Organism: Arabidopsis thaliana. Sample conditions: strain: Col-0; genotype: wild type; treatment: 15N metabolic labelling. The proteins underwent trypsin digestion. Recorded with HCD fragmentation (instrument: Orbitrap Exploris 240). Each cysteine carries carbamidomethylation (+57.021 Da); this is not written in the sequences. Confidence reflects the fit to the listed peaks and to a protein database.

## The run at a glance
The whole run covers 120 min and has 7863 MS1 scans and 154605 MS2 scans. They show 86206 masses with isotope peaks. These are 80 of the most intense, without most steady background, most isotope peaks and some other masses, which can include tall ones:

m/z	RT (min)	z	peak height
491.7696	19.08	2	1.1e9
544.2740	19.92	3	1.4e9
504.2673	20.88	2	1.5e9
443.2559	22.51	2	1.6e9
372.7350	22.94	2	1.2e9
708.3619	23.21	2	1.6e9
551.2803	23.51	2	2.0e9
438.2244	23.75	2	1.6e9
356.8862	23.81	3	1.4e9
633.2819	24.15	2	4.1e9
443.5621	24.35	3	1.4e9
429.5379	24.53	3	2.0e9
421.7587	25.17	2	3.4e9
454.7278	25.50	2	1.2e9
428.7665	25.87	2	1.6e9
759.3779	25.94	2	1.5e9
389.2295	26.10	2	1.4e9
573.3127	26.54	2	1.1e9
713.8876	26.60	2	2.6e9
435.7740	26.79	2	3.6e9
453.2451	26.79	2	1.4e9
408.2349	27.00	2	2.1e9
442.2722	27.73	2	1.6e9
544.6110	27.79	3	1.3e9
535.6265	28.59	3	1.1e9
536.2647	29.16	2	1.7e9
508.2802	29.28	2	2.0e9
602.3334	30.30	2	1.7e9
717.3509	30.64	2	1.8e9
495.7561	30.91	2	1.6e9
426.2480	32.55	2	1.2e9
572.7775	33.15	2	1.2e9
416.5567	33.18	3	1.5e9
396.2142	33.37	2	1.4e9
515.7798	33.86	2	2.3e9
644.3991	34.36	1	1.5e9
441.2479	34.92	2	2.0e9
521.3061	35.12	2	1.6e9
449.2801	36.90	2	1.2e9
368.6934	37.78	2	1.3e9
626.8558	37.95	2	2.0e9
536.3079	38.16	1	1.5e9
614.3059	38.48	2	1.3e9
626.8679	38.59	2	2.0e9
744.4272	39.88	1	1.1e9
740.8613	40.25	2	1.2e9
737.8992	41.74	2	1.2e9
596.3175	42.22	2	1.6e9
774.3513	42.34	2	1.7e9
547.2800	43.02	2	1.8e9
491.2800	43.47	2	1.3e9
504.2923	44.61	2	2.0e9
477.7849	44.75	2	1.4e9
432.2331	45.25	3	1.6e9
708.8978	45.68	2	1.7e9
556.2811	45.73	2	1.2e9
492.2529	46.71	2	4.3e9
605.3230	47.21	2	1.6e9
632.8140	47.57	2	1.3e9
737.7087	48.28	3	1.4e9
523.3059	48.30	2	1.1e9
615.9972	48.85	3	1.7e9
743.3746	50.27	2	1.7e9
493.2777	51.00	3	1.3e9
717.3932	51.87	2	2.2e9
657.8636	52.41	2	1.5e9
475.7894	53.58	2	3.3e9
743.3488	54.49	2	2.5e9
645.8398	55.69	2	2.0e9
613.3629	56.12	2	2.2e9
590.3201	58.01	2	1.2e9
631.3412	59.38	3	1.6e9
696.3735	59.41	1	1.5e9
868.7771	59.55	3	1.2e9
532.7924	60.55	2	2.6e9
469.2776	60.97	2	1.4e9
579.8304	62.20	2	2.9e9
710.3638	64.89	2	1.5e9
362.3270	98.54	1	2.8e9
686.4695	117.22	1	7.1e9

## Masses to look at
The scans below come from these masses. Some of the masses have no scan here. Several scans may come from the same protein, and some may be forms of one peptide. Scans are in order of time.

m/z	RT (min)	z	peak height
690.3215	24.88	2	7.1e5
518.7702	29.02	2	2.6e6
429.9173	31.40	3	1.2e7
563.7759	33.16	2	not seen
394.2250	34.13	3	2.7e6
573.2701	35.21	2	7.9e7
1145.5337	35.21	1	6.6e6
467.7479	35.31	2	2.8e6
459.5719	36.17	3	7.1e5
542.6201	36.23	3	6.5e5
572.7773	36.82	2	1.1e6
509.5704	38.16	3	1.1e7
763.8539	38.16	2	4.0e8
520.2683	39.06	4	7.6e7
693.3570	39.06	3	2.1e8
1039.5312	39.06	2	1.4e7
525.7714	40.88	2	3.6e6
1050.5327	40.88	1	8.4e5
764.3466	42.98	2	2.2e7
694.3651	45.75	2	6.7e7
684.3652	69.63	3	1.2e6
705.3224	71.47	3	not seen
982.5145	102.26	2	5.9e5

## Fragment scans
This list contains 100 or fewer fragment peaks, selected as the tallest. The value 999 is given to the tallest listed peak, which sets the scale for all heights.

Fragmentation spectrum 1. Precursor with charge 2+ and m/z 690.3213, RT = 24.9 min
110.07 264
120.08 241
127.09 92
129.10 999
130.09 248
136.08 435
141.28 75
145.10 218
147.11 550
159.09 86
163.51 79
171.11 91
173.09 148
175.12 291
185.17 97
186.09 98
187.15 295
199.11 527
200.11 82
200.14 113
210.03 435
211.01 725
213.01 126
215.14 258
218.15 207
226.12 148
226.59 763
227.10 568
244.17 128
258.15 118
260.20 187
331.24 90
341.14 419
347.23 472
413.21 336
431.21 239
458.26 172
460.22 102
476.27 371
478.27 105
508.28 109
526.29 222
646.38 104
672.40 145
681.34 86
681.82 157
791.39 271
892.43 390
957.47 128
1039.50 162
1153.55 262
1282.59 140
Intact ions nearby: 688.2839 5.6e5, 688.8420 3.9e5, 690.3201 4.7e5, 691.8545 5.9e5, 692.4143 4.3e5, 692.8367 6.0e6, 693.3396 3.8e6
Potential peptides:
  PENFTGCQDLAK	almost certain, 99%
From: Photosystem I reaction center subunit N, chloroplastic (PSAN, P49107)
Labelled peaks:
mz,ion
147.11,y1 +K
218.15,y2 +A
331.24,y3 +L
791.39,y7
892.43,y8 +T
1039.50,y9 +F
1153.55,y10 +N
1282.59,y11 +E
227.10,b2 +PE
341.14,b3 +N
129.10,y1-H2O
130.09,y1-NH3
200.14,y2-H2O
199.11,a2
681.82,precursor-NH3 2+
120.08,immonium F

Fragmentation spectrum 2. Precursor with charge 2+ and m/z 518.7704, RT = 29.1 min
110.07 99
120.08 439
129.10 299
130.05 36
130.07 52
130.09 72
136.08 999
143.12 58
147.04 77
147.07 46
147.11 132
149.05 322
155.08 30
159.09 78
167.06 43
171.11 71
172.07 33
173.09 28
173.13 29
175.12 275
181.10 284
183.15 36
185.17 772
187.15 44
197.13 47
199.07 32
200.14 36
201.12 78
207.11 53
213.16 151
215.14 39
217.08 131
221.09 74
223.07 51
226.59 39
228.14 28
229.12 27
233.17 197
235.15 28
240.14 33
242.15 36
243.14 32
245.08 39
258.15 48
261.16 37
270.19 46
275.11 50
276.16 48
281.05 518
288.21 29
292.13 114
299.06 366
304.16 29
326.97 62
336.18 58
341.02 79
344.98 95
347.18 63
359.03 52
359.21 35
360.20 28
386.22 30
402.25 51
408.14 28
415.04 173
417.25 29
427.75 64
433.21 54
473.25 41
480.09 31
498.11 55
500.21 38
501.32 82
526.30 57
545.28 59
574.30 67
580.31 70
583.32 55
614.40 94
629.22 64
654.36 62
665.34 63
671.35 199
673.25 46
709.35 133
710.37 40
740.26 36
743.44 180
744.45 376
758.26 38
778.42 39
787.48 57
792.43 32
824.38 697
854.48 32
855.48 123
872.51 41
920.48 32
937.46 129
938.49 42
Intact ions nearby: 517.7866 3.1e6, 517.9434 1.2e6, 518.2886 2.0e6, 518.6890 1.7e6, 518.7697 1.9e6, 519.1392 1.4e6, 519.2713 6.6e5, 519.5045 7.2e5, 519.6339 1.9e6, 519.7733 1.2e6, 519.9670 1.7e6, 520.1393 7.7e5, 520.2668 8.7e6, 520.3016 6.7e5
Potential peptides:
  VIDEYLER	almost certain, 99%
From: Photosystem I reaction center subunit N, chloroplastic (PSAN, P49107)
Labelled peaks:
mz,ion
175.12,y1 +R
304.16,y2 +E
417.25,y3 +L
580.31,y4 +Y
709.35,y5 +E
824.38,y6 +D
937.46,y7 +I
213.16,b2 +VI
185.17,a2
408.14,internal DEY
136.08,immonium Y

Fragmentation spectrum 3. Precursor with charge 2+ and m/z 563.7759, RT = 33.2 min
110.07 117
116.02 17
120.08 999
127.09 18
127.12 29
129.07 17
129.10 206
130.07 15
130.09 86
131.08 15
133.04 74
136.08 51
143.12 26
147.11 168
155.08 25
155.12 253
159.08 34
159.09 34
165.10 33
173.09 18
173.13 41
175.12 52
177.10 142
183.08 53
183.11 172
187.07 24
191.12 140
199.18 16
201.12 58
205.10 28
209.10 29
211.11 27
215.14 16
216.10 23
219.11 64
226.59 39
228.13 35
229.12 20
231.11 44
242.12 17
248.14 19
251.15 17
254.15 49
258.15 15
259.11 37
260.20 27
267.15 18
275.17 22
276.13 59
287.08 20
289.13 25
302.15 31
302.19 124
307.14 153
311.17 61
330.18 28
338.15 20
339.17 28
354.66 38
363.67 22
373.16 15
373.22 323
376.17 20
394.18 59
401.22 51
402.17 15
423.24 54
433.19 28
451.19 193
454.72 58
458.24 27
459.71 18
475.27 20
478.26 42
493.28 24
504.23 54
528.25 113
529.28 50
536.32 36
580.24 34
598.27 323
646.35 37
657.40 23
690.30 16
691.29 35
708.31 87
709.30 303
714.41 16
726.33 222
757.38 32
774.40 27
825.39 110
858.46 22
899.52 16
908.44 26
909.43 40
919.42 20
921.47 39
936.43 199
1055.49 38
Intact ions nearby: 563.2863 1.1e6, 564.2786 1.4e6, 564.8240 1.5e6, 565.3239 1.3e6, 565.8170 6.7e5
Potential peptides:
  AFT[Dehydrated]VQFGSCK	highly likely, 90%
From: Photosystem I reaction center subunit N, chloroplastic (PSAN, P49107)
Labelled peaks:
mz,ion
147.11,y1 +K
307.14,y2 +C
394.18,y3 +S
451.19,y4 +G
598.27,y5 +F
726.33,y6 +Q
363.67,y6 2+
825.39,y7 +V
454.72,y8 2+ +T[Dehydrated]
528.25,y9 2+ +F
219.11,b2 +AF
302.15,b3 +T[Dehydrated]
401.22,b4 +V
529.28,b5 +Q
129.10,y1-H2O
130.09,y1-NH3
289.13,y2-H2O
376.17,y3-H2O
433.19,y4-H2O
708.31,y6-H2O
709.30,y6-NH3
354.66,y6-H2O 2+
191.12,a2
373.22,a4
155.12,internal T[Dehydrated]V-CO
165.10,internal T[Dehydrated]V-H2O
177.10,internal FG-CO
183.11,internal T[Dehydrated]V
205.10,internal FG
228.13,internal VQ
231.11,internal FT[Dehydrated]
248.14,internal QF-CO
276.13,internal QF
311.17,internal T[Dehydrated]VQ
330.18,internal FT[Dehydrated]V
458.24,internal FT[Dehydrated]VQ
120.08,immonium F
133.04,immonium C(cam)

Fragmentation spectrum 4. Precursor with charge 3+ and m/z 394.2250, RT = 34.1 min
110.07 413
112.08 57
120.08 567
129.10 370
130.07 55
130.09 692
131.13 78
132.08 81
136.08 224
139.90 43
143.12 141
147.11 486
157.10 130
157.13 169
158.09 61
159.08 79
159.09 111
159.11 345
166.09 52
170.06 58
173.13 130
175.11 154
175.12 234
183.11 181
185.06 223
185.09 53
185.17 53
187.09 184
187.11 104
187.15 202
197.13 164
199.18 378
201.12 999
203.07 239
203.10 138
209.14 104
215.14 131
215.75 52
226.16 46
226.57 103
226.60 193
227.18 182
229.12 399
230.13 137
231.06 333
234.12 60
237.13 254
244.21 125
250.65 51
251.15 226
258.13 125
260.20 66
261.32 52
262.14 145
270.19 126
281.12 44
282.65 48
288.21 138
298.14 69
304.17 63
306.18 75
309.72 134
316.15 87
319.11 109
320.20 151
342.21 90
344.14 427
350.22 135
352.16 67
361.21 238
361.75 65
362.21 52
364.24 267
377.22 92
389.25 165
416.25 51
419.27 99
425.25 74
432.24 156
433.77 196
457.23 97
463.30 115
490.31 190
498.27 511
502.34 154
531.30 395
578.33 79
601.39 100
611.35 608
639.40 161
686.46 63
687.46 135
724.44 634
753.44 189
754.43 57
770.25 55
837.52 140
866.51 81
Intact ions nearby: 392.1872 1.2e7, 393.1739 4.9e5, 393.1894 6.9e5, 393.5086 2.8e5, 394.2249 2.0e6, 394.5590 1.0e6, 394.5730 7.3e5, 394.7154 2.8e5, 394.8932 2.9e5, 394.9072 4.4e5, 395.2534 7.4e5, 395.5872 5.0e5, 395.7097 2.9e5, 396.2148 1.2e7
Potential peptides:
  IDDIIIHVDK	almost certain, 99%
From: non-specific serine/threonine protein kinase (At5g08160, A0A178UQ32)
Labelled peaks:
mz,ion
147.11,y1 +K
262.14,y2 +D
361.21,y3 +V
498.27,y4 +H
611.35,y5 +I
306.18,y5 2+
724.44,y6 +I
837.52,y7 +I
419.27,y7 2+
229.12,b2 +ID
344.14,b3 +D
457.23,b4 +I
129.10,y1-H2O
130.09,y1-NH3
201.12,a2
316.15,a3
342.21,internal DII
350.22,internal IHV
352.16,internal HVD
364.24,internal IIH
463.30,internal IIHV
110.07,immonium H
Looks chimeric with: TTLLNHILTR, 3+, precursor 394.57. Ions: y1 175.12, b2 203.10, y3 389.25, y4 502.34, y5 639.40, y6 753.44

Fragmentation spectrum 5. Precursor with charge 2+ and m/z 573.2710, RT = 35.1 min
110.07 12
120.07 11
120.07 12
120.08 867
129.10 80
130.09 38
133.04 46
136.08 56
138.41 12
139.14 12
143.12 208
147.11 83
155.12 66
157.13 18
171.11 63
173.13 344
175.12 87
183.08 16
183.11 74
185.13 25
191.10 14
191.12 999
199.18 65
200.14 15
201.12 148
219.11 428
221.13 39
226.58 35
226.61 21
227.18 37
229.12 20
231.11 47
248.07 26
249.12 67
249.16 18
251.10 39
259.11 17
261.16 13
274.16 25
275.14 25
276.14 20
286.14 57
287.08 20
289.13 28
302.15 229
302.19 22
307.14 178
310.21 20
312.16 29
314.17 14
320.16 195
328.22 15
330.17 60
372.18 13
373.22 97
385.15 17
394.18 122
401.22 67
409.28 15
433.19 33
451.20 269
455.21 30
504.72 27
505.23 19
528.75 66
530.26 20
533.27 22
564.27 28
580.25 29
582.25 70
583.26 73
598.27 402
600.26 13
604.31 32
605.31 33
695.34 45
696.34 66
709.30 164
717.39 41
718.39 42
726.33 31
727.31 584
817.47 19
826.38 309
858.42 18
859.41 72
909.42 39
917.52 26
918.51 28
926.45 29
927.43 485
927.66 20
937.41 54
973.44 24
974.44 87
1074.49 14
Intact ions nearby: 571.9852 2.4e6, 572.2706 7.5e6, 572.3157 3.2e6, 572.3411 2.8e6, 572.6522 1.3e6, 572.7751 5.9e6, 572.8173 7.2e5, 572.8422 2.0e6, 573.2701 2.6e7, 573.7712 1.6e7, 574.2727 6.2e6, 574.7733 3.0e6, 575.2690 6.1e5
Relative to scan 3, the neutral mass is about 18.99 Da heavier. Shared peaks include that scan's b2, y1, y2, y3, y4 and y5.
Potential peptides:
  AFTVQ[Deamidated]FGSCK	almost certain, 99%
From: Photosystem I reaction center subunit N, chloroplastic (PSAN, P49107)
Labelled peaks:
mz,ion
147.11,y1 +K
307.14,y2 +C
394.18,y3 +S
451.20,y4 +G
598.27,y5 +F
727.31,y6 +Q[Deamidated]
826.38,y7 +V
927.43,y8 +T
1074.49,y9 +F
219.11,b2 +AF
320.16,b3 +T
695.34,b6 +VQ[Deamidated]F
129.10,y1-H2O
130.09,y1-NH3
289.13,y2-H2O
433.19,y4-H2O
580.25,y5-H2O
709.30,y6-H2O
909.42,y8-H2O
455.21,y8-H2O 2+
528.75,y9-H2O 2+
302.15,b3-H2O
401.22,b4-H2O
530.26,b5-H2O
191.12,a2
173.13,internal TV-CO
183.11,internal TV-H2O
201.12,internal TV
221.13,internal FT-CO
229.12,internal VQ[Deamidated]
231.11,internal FT-H2O
248.07,internal SC
249.12,internal FT
120.08,immonium F
133.04,immonium C(cam)

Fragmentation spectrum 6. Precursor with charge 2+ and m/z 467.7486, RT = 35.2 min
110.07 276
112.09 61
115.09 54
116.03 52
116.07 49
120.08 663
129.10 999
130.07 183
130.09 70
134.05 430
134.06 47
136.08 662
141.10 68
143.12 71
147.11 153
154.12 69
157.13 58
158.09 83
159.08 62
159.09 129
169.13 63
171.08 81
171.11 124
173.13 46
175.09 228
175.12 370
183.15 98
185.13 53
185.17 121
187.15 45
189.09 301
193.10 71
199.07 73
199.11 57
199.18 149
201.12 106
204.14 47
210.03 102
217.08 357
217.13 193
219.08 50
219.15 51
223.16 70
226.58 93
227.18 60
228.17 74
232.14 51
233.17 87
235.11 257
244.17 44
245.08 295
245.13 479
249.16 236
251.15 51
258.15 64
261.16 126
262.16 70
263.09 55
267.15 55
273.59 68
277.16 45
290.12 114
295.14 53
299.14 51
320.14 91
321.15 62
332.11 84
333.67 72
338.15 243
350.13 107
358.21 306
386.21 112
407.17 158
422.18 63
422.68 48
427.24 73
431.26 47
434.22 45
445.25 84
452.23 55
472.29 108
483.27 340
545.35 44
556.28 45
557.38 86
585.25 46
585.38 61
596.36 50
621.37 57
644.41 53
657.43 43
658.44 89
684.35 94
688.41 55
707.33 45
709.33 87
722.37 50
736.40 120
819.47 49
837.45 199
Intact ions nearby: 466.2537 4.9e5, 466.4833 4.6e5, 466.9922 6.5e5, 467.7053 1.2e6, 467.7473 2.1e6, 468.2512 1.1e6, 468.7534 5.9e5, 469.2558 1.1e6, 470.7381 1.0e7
Potential peptides:
  KVPFISED	more likely than not, 70%
From: Photosystem I reaction center subunit N, chloroplastic (PSAN, P49107), if the peptide is right
Labelled peaks:
mz,ion
134.05,y1 +D
263.09,y2 +E
707.33,y6
228.17,b2 +KV
472.29,b4 +PF
585.38,b5 +I
116.03,y1-H2O
245.08,y2-H2O
332.11,y3-H2O
557.38,a5
120.08,immonium F

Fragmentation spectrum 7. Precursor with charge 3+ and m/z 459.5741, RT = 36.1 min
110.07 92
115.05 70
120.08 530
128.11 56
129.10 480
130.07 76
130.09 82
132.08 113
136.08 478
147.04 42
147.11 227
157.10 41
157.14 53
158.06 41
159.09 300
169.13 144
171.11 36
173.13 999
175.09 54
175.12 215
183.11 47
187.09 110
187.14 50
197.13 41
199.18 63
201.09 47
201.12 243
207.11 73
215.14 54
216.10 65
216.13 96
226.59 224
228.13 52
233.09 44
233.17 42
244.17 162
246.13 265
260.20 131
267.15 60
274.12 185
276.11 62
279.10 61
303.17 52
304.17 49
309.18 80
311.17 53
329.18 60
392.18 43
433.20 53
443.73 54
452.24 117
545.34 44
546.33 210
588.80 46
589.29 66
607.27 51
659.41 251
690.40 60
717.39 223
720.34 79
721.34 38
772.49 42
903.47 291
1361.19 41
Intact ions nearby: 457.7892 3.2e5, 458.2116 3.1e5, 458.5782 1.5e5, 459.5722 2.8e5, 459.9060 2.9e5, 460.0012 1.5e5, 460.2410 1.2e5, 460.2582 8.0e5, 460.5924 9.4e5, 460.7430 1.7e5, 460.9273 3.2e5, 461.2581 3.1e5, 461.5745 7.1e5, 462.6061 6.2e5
Potential peptides:
  TVSWWGDEIKR	more likely than not, 70%
From: Alpha-xylosidase 1 (XYL1, Q9S7Y7), if the peptide is right
Labelled peaks:
mz,ion
175.12,y1 +R
545.34,y4 +EIK
717.39,y6 +GD
903.47,y7 +W
452.24,y7 2+
588.80,y9 2+ +SW
201.12,b2 +TV
443.73,y7-NH3 2+
183.11,b2-H2O
173.13,a2
159.09,immonium W

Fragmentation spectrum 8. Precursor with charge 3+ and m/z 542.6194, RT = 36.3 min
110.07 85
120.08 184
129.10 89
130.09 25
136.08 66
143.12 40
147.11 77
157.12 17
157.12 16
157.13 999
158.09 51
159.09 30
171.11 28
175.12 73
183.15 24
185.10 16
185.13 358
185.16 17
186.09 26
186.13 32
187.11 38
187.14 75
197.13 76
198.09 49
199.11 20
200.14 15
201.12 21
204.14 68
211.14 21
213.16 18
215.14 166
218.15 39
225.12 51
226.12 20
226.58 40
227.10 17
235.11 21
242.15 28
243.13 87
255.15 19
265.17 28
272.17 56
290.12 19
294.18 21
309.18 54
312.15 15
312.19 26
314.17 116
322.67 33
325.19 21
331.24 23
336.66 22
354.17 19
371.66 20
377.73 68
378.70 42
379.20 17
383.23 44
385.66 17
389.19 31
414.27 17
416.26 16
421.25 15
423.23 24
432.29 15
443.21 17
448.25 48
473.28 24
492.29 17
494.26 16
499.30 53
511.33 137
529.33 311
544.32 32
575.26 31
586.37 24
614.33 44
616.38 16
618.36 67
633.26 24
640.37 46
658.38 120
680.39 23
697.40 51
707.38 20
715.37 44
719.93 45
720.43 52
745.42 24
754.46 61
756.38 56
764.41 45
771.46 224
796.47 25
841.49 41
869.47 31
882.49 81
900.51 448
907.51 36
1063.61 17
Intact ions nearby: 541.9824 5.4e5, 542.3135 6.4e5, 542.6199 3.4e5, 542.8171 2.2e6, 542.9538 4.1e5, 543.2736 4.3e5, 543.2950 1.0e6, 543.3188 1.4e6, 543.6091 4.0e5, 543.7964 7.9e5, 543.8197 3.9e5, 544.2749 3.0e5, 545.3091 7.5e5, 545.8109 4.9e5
Potential peptides:
  GLAHITGGGFTDNIPR	highly likely, 90%
From: Phosphoribosylformylglycinamidine cyclo-ligase, chloroplastic (PUR5, Q05728)
Labelled peaks:
mz,ion
175.12,y1 +R
272.17,y2 +P
499.30,y4 +NI
614.33,y5 +D
715.37,y6 +T
171.11,b2 +GL
242.15,b3 +A
379.20,b4 +H
492.29,b5 +I
707.38,b8 +TGG
764.41,b9 +G
158.09,y1-NH3
255.15,y2-NH3
143.12,a2
110.07,immonium H
120.08,immonium F
Looks chimeric with: AIELEPTLAK, 2+, precursor 542.82. Ions: y1 147.11, b2 185.13, y2 218.15, b3 314.17, y4 432.29, y5 529.33, y6 658.38, y7 771.46, y8 900.51

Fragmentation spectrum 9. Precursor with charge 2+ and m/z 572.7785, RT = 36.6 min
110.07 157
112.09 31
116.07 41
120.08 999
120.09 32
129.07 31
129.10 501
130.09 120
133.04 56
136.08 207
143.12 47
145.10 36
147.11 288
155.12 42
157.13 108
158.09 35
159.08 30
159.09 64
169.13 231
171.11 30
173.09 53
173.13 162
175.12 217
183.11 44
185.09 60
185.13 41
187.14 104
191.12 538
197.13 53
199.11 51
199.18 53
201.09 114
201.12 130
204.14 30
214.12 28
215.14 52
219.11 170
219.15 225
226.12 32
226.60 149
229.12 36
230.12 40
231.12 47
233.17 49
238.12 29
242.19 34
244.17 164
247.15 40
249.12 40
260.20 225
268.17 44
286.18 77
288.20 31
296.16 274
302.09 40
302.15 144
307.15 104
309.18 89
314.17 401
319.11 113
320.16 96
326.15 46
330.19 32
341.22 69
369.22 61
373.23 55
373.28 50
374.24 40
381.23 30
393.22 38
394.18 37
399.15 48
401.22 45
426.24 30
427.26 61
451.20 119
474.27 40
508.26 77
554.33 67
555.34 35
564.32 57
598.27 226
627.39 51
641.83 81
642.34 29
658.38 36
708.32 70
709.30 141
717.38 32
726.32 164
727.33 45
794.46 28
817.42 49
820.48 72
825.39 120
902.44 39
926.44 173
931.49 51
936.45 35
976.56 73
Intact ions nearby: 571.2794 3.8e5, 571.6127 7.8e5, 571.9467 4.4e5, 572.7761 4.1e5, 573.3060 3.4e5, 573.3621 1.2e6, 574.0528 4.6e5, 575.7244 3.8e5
Against scan 5, this peptide measures about 0.98 Da lighter. Recurring here: that scan's b2, b3, y1, y2, y3, y4 and y5. Shifted by that mass: that scan's y6 to 726.32, y7 to 825.39, y8 to 926.44.
Potential peptides:
  AFTVQFGSCK	almost certain, 99%
From: Photosystem I reaction center subunit N, chloroplastic (PSAN, P49107)
Labelled peaks:
mz,ion
147.11,y1 +K
307.15,y2 +C
394.18,y3 +S
451.20,y4 +G
598.27,y5 +F
726.32,y6 +Q
825.39,y7 +V
926.44,y8 +T
219.11,b2 +AF
320.16,b3 +T
129.10,y1-H2O
130.09,y1-NH3
708.32,y6-H2O
709.30,y6-NH3
302.15,b3-H2O
401.22,b4-H2O
191.12,a2
120.08,immonium F
133.04,immonium C(cam)

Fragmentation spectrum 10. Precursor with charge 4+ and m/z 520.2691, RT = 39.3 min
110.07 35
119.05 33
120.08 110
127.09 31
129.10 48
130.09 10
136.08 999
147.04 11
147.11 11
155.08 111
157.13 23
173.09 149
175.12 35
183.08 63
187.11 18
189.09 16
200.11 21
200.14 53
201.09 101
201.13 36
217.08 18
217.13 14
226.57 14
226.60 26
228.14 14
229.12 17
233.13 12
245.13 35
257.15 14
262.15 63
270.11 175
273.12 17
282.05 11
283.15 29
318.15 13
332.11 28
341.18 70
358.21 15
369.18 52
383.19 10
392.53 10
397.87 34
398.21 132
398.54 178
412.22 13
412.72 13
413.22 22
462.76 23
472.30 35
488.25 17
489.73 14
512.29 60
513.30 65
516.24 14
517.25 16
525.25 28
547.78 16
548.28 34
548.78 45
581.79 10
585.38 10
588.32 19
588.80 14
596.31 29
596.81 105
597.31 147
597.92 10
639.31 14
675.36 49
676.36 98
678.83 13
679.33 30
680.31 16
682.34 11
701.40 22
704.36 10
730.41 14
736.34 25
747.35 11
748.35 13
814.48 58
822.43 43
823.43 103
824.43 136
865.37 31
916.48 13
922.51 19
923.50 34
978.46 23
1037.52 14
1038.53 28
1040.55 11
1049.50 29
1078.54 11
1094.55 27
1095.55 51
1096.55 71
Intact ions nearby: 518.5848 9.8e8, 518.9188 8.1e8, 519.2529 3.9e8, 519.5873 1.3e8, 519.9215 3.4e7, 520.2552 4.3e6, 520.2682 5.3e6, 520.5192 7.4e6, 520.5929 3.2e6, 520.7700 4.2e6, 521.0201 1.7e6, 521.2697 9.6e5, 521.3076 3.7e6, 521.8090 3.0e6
Potential peptides:
  KVPFISEDIALECEGKDK	highly likely, 90%
From: Photosystem I reaction center subunit N, chloroplastic (PSAN, P49107)
Labelled peaks:
mz,ion
147.11,y1 +K
736.34,y6
865.37,y7 +E
978.46,y8 +L
489.73,y8 2+
1049.50,y9 +A
525.25,y9 2+
581.79,y10 2+ +I
639.31,y11 2+ +D
747.35,y13 2+ +SE
472.30,b4
585.38,b5 +I
916.48,b8 +SED
129.10,y1-H2O
130.09,y1-NH3
187.11,y3-NH3 2+
516.24,y9-H2O 2+
228.14,b4-NH3 2+
120.08,immonium F

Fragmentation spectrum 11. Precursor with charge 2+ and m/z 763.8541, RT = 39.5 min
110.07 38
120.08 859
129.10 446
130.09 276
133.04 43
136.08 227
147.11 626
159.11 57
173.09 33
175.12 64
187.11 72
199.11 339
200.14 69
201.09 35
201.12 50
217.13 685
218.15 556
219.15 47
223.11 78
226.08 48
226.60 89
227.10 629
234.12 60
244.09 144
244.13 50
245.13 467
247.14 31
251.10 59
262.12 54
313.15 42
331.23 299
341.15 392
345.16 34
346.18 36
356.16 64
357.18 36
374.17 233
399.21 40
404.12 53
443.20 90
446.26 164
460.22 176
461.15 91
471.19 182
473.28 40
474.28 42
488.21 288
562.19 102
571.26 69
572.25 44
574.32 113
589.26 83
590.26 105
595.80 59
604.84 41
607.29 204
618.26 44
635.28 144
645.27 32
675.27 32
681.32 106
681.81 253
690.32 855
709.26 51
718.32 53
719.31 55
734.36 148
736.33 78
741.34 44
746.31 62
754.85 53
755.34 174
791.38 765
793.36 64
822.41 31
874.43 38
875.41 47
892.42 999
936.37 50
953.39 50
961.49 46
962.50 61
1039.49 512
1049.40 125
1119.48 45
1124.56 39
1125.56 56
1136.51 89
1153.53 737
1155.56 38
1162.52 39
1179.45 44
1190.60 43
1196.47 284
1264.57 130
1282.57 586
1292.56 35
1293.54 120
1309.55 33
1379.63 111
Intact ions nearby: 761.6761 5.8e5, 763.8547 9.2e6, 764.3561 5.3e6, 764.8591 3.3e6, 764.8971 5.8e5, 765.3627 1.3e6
Compared with scan 1, this peptide measures about 147.07 Da heavier. The peaks in common include scan 1's y1, y2, y3, y7, y8, y9, y10 and y11. Moved by the same mass: that scan's b2 to 374.17 (b3 here), b3 to 488.21 (b4 here).
Potential peptides:
  FPENFTGCQDLAK	almost certain, 99%
From: Photosystem I reaction center subunit N, chloroplastic (PSAN, P49107)
Labelled peaks:
mz,ion
147.11,y1 +K
218.15,y2 +A
331.23,y3 +L
446.26,y4 +D
574.32,y5 +Q
734.36,y6 +C
791.38,y7 +G
892.42,y8 +T
1039.49,y9 +F
1153.53,y10 +N
1282.57,y11 +E
1379.63,y12 +P
690.32,y12 2+
245.13,b2 +FP
374.17,b3 +E
488.21,b4 +N
635.28,b5 +F
736.33,b6 +T
793.36,b7 +G
953.39,b8 +C
1196.47,b10 +QD
1309.55,b11 +L
129.10,y1-H2O
130.09,y1-NH3
200.14,y2-H2O
201.12,y2-NH3
1136.51,y10-NH3
1264.57,y11-H2O
681.32,y12-H2O 2+
681.81,y12-NH3 2+
356.16,b3-H2O
471.19,b4-NH3
618.26,b5-NH3
718.32,b6-H2O
719.31,b6-NH3
1179.45,b10-NH3
217.13,a2
346.18,a3
460.22,a4
607.29,a5
754.85,precursor-H2O 2+
755.34,precursor-NH3 2+
199.11,internal PE-CO
226.08,internal EN-H2O
227.10,internal PE
234.12,internal NF-CO
244.09,internal EN
262.12,internal NF
341.15,internal PEN
357.18,internal QDL
404.12,internal CQD
461.15,internal GCQD
589.26,internal PENFT
120.08,immonium F
133.04,immonium C(cam)

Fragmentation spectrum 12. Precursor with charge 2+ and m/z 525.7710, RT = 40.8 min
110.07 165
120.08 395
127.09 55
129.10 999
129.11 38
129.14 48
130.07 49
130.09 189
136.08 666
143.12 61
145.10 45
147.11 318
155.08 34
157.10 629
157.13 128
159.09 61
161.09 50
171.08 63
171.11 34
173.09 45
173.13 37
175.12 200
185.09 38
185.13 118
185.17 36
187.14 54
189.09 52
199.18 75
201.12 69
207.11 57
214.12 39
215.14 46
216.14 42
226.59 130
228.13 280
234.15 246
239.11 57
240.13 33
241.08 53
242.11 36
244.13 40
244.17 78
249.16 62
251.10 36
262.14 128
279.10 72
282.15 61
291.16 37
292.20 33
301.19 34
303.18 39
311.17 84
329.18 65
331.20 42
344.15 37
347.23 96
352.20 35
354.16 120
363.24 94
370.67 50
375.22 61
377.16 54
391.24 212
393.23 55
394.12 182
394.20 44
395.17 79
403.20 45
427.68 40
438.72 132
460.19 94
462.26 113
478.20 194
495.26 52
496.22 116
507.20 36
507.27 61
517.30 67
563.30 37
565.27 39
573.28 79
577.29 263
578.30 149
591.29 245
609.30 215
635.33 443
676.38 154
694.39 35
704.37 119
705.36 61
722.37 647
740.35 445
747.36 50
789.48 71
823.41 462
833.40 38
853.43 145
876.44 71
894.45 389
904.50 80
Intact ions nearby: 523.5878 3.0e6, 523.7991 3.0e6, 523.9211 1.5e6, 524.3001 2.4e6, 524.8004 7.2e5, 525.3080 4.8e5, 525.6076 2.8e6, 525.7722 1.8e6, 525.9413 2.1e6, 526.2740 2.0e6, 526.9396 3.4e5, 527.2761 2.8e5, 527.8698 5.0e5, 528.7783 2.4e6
Potential peptides:
  [Carbamyl]-LATSGANFAR	highly likely, 85%
From: Photosystem I reaction center subunit N, chloroplastic (PSAN, P49107)
Labelled peaks:
mz,ion
175.12,y1 +R
393.23,y3 +FA
507.27,y4 +N
578.30,y5 +A
635.33,y6 +G
722.37,y7 +S
823.41,y8 +T
894.45,y9 +A
157.10,b1 +[Carbamyl]-L
228.13,b2 +A
329.18,b3 +T
403.20,y8-H2O 2+
876.44,y9-H2O
438.72,y9-H2O 2+
311.17,b3-H2O
129.10,a1
301.19,a3
120.08,immonium F
129.11,immonium R

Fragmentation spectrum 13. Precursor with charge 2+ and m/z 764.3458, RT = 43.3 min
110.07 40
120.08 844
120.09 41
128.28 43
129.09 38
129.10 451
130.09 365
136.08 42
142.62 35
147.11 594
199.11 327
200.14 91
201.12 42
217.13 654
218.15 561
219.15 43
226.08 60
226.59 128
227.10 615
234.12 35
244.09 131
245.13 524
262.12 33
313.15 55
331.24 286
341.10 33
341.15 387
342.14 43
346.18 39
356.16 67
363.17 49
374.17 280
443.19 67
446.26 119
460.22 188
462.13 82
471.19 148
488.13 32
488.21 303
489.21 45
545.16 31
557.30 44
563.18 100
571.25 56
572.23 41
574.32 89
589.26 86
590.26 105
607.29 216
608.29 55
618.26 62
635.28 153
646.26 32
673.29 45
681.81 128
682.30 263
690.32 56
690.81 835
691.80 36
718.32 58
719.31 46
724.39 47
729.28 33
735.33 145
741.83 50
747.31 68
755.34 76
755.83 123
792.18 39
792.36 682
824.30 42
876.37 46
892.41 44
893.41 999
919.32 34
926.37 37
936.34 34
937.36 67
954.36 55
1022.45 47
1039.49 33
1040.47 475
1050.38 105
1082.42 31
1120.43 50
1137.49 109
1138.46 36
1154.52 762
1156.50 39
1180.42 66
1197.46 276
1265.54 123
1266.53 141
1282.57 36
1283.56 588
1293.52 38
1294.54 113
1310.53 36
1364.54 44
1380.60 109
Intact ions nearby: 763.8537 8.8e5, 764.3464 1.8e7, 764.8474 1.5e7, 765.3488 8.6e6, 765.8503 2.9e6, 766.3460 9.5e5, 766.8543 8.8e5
Compared with scan 11, this peptide measures about 0.98 Da heavier. Recurring here: scan 11's b2, b3, b4, b5, y1, y2, y3 and y4. Shifted by that mass: scan 11's b10 to 1197.46, b11 to 1310.53, y6 to 735.33, y7 to 792.36, y8 to 893.41.
Potential peptides:
  FPENFTGCQ[Deamidated]DLAK	almost certain, 98%
From: Photosystem I reaction center subunit N, chloroplastic (PSAN, P49107)
Labelled peaks:
mz,ion
147.11,y1 +K
218.15,y2 +A
331.24,y3 +L
446.26,y4 +D
735.33,y6 +CQ[Deamidated]
792.36,y7 +G
893.41,y8 +T
1040.47,y9 +F
1154.52,y10 +N
1283.56,y11 +E
1380.60,y12 +P
690.81,y12 2+
245.13,b2 +FP
374.17,b3 +E
488.21,b4 +N
635.28,b5 +F
1082.42,b9
1197.46,b10 +D
1310.53,b11 +L
129.10,y1-H2O
130.09,y1-NH3
200.14,y2-H2O
201.12,y2-NH3
557.30,y5-H2O
1022.45,y9-H2O
1137.49,y10-NH3
1265.54,y11-H2O
1266.53,y11-NH3
681.81,y12-H2O 2+
682.30,y12-NH3 2+
356.16,b3-H2O
471.19,b4-NH3
618.26,b5-NH3
718.32,b6-H2O
719.31,b6-NH3
1180.42,b10-NH3
1293.52,b11-NH3
1364.54,b12-NH3
217.13,a2
346.18,a3
460.22,a4
607.29,a5
755.34,precursor-H2O 2+
755.83,precursor-NH3 2+
199.11,internal PE-CO
226.08,internal EN-H2O
227.10,internal PE
234.12,internal NF-CO
244.09,internal EN
262.12,internal NF
341.15,internal PEN
363.17,internal NFT
462.13,internal GCQ[Deamidated]D
120.08,immonium F
219.15,y2 13C

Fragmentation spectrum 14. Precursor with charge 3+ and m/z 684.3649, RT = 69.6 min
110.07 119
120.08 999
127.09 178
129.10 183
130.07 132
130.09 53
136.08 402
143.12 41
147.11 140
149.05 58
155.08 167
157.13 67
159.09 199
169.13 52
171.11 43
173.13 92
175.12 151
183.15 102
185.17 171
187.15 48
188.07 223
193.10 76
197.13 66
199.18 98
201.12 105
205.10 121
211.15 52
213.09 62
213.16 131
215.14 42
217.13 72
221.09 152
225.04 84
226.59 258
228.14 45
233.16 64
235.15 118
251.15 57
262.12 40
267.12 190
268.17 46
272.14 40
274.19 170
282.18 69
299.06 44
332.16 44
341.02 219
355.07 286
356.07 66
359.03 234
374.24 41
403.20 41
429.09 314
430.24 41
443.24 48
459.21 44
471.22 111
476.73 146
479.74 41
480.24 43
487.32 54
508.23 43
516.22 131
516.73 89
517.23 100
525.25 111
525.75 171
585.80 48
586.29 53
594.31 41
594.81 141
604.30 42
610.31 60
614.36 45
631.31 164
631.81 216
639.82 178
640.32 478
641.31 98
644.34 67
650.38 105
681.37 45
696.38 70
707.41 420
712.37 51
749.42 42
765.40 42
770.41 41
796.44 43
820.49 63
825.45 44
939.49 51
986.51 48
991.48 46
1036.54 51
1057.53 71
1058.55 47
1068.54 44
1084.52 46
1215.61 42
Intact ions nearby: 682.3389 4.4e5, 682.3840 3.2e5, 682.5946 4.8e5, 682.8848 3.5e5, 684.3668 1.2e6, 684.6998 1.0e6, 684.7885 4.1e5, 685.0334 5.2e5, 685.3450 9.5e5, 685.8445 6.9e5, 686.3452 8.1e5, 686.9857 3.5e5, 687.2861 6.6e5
Potential peptides:
  LVSIEESPDGGFIGYLQVK	highly likely, 90%
From: Alpha-xylosidase 1 (XYL1, Q9S7Y7)
Labelled peaks:
mz,ion
147.11,y1 +K
374.24,y3 +QV
487.32,y4 +L
650.38,y5 +Y
707.41,y6 +G
820.49,y7 +I
213.16,b2 +LV
1084.52,b11
129.10,y1-H2O
130.09,y1-NH3
282.18,b3-H2O
185.17,a2
120.08,immonium F
136.08,immonium Y

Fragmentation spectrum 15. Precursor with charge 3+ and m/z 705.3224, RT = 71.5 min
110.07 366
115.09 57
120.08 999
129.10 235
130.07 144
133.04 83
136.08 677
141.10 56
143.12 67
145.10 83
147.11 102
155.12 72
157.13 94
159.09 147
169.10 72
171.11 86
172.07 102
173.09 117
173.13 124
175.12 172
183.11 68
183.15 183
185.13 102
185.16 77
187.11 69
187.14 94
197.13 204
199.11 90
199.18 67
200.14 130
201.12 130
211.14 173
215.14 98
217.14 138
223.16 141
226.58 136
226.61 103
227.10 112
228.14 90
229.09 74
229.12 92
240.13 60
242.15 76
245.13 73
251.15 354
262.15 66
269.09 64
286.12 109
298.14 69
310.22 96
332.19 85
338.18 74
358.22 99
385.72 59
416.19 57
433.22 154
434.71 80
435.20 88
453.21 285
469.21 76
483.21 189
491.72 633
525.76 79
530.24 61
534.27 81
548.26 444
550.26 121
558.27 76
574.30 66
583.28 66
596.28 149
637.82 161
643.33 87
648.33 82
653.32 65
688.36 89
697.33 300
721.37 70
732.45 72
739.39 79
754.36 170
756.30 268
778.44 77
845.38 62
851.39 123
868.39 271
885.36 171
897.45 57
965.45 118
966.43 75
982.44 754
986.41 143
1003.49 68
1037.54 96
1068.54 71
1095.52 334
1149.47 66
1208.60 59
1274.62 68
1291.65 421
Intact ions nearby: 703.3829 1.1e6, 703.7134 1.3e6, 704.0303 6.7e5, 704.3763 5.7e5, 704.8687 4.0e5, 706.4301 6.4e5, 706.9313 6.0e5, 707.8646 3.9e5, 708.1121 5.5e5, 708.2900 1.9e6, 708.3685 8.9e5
Potential peptides:
  PLFFSFPEYTECYGNSR	almost certain, 99%
From: Alpha-xylosidase 1 (XYL1, Q9S7Y7)
Labelled peaks:
mz,ion
175.12,y1 +R
262.15,y2 +S
433.22,y4 +GN
596.28,y5 +Y
756.30,y6 +C
885.36,y7 +E
986.41,y8 +T
1149.47,y9 +Y
211.14,b2 +PL
358.22,b3 +F
739.39,b6 +FSF
245.13,y2-NH3
416.19,y4-NH3
574.30,b5-H2O
721.37,b6-H2O
183.15,a2
120.08,immonium F
133.04,immonium C(cam)
136.08,immonium Y

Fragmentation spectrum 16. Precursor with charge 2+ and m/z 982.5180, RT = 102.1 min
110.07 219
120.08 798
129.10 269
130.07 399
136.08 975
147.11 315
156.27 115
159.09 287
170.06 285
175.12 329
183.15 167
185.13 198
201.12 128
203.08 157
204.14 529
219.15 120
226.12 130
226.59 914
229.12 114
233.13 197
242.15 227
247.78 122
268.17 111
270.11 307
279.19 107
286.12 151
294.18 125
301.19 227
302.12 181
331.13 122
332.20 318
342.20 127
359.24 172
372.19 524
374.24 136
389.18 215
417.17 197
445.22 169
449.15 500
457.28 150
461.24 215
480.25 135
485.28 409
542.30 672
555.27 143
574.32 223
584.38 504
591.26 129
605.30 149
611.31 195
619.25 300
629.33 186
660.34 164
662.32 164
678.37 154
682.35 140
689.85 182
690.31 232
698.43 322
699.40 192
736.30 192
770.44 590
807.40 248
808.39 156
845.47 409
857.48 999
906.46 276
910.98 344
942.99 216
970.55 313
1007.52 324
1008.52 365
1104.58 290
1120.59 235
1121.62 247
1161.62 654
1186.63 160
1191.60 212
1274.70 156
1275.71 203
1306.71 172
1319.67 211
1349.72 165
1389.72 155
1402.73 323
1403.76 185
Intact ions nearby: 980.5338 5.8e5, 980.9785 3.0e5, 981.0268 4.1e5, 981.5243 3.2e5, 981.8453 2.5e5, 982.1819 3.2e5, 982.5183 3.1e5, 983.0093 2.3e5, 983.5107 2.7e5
Potential peptides:
  [Gln->pyro-Glu]-QFLLGSSFMISPVLEQGK	almost certain, 99%
From: Alpha-xylosidase 1 (XYL1, Q9S7Y7)
Labelled peaks:
mz,ion
147.11,y1 +K
204.14,y2 +G
332.20,y3 +Q
461.24,y4 +E
574.32,y5 +L
770.44,y7 +PV
857.48,y8 +S
970.55,y9 +I
372.19,b3 +[Gln->pyro-Glu]-QFL
485.28,b4 +L
542.30,b5 +G
629.33,b6 +S
129.10,y1-H2O
611.31,b6-H2O
457.28,a4
342.20,internal VLE
374.24,internal FLL
120.08,immonium F

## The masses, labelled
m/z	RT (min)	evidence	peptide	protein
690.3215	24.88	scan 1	PENFTGCQDLAK	PSAN
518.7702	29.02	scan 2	VIDEYLER	PSAN
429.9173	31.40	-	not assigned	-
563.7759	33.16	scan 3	AFT[Dehydrated]VQFGSCK	PSAN
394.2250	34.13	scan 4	IDDIIIHVDK	non-specific serine/threonine protein kinase (A0A178UQ32)
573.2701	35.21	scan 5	AFTVQ[Deamidated]FGSCK	PSAN
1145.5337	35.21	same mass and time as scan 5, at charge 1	AFTVQ[Deamidated]FGSCK	PSAN
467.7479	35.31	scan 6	KVPFISED (uncertain)	PSAN, if the peptide is right
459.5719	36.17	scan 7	TVSWWGDEIKR (uncertain)	XYL1, if the peptide is right
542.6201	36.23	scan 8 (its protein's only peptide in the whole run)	GLAHITGGGFTDNIPR	PUR5 (rests on one peptide)
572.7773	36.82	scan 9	AFTVQFGSCK	PSAN
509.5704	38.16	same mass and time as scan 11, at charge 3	FPENFTGCQDLAK	PSAN
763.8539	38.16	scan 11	FPENFTGCQDLAK	PSAN
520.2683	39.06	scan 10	KVPFISEDIALECEGKDK	PSAN
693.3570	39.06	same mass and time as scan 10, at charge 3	KVPFISEDIALECEGKDK	PSAN
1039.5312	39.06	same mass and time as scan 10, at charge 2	KVPFISEDIALECEGKDK	PSAN
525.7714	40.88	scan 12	[Carbamyl]-LATSGANFAR	PSAN
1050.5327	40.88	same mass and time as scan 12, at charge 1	[Carbamyl]-LATSGANFAR	PSAN
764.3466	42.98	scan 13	FPENFTGCQ[Deamidated]DLAK	PSAN
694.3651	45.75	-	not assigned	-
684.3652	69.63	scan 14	LVSIEESPDGGFIGYLQVK	XYL1
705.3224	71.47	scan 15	PLFFSFPEYTECYGNSR	XYL1
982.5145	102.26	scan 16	[Gln->pyro-Glu]-QFLLGSSFMISPVLEQGK	XYL1

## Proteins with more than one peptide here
- Scans 1, 2, 3, 5, 9, 10, 11, 12 and 13: 6 peptides of Photosystem I reaction center subunit N, chloroplastic (PSAN, P49107). These scans cover residues 88-95, 108-140 and 143-160 of its 171 residues. Scan 6 may belong here too.
- Scans 14, 15 and 16: 3 peptides of Alpha-xylosidase 1 (XYL1, Q9S7Y7). These scans cover residues 37-55 and 672-706 of its 915 residues. Scan 7 may belong here too.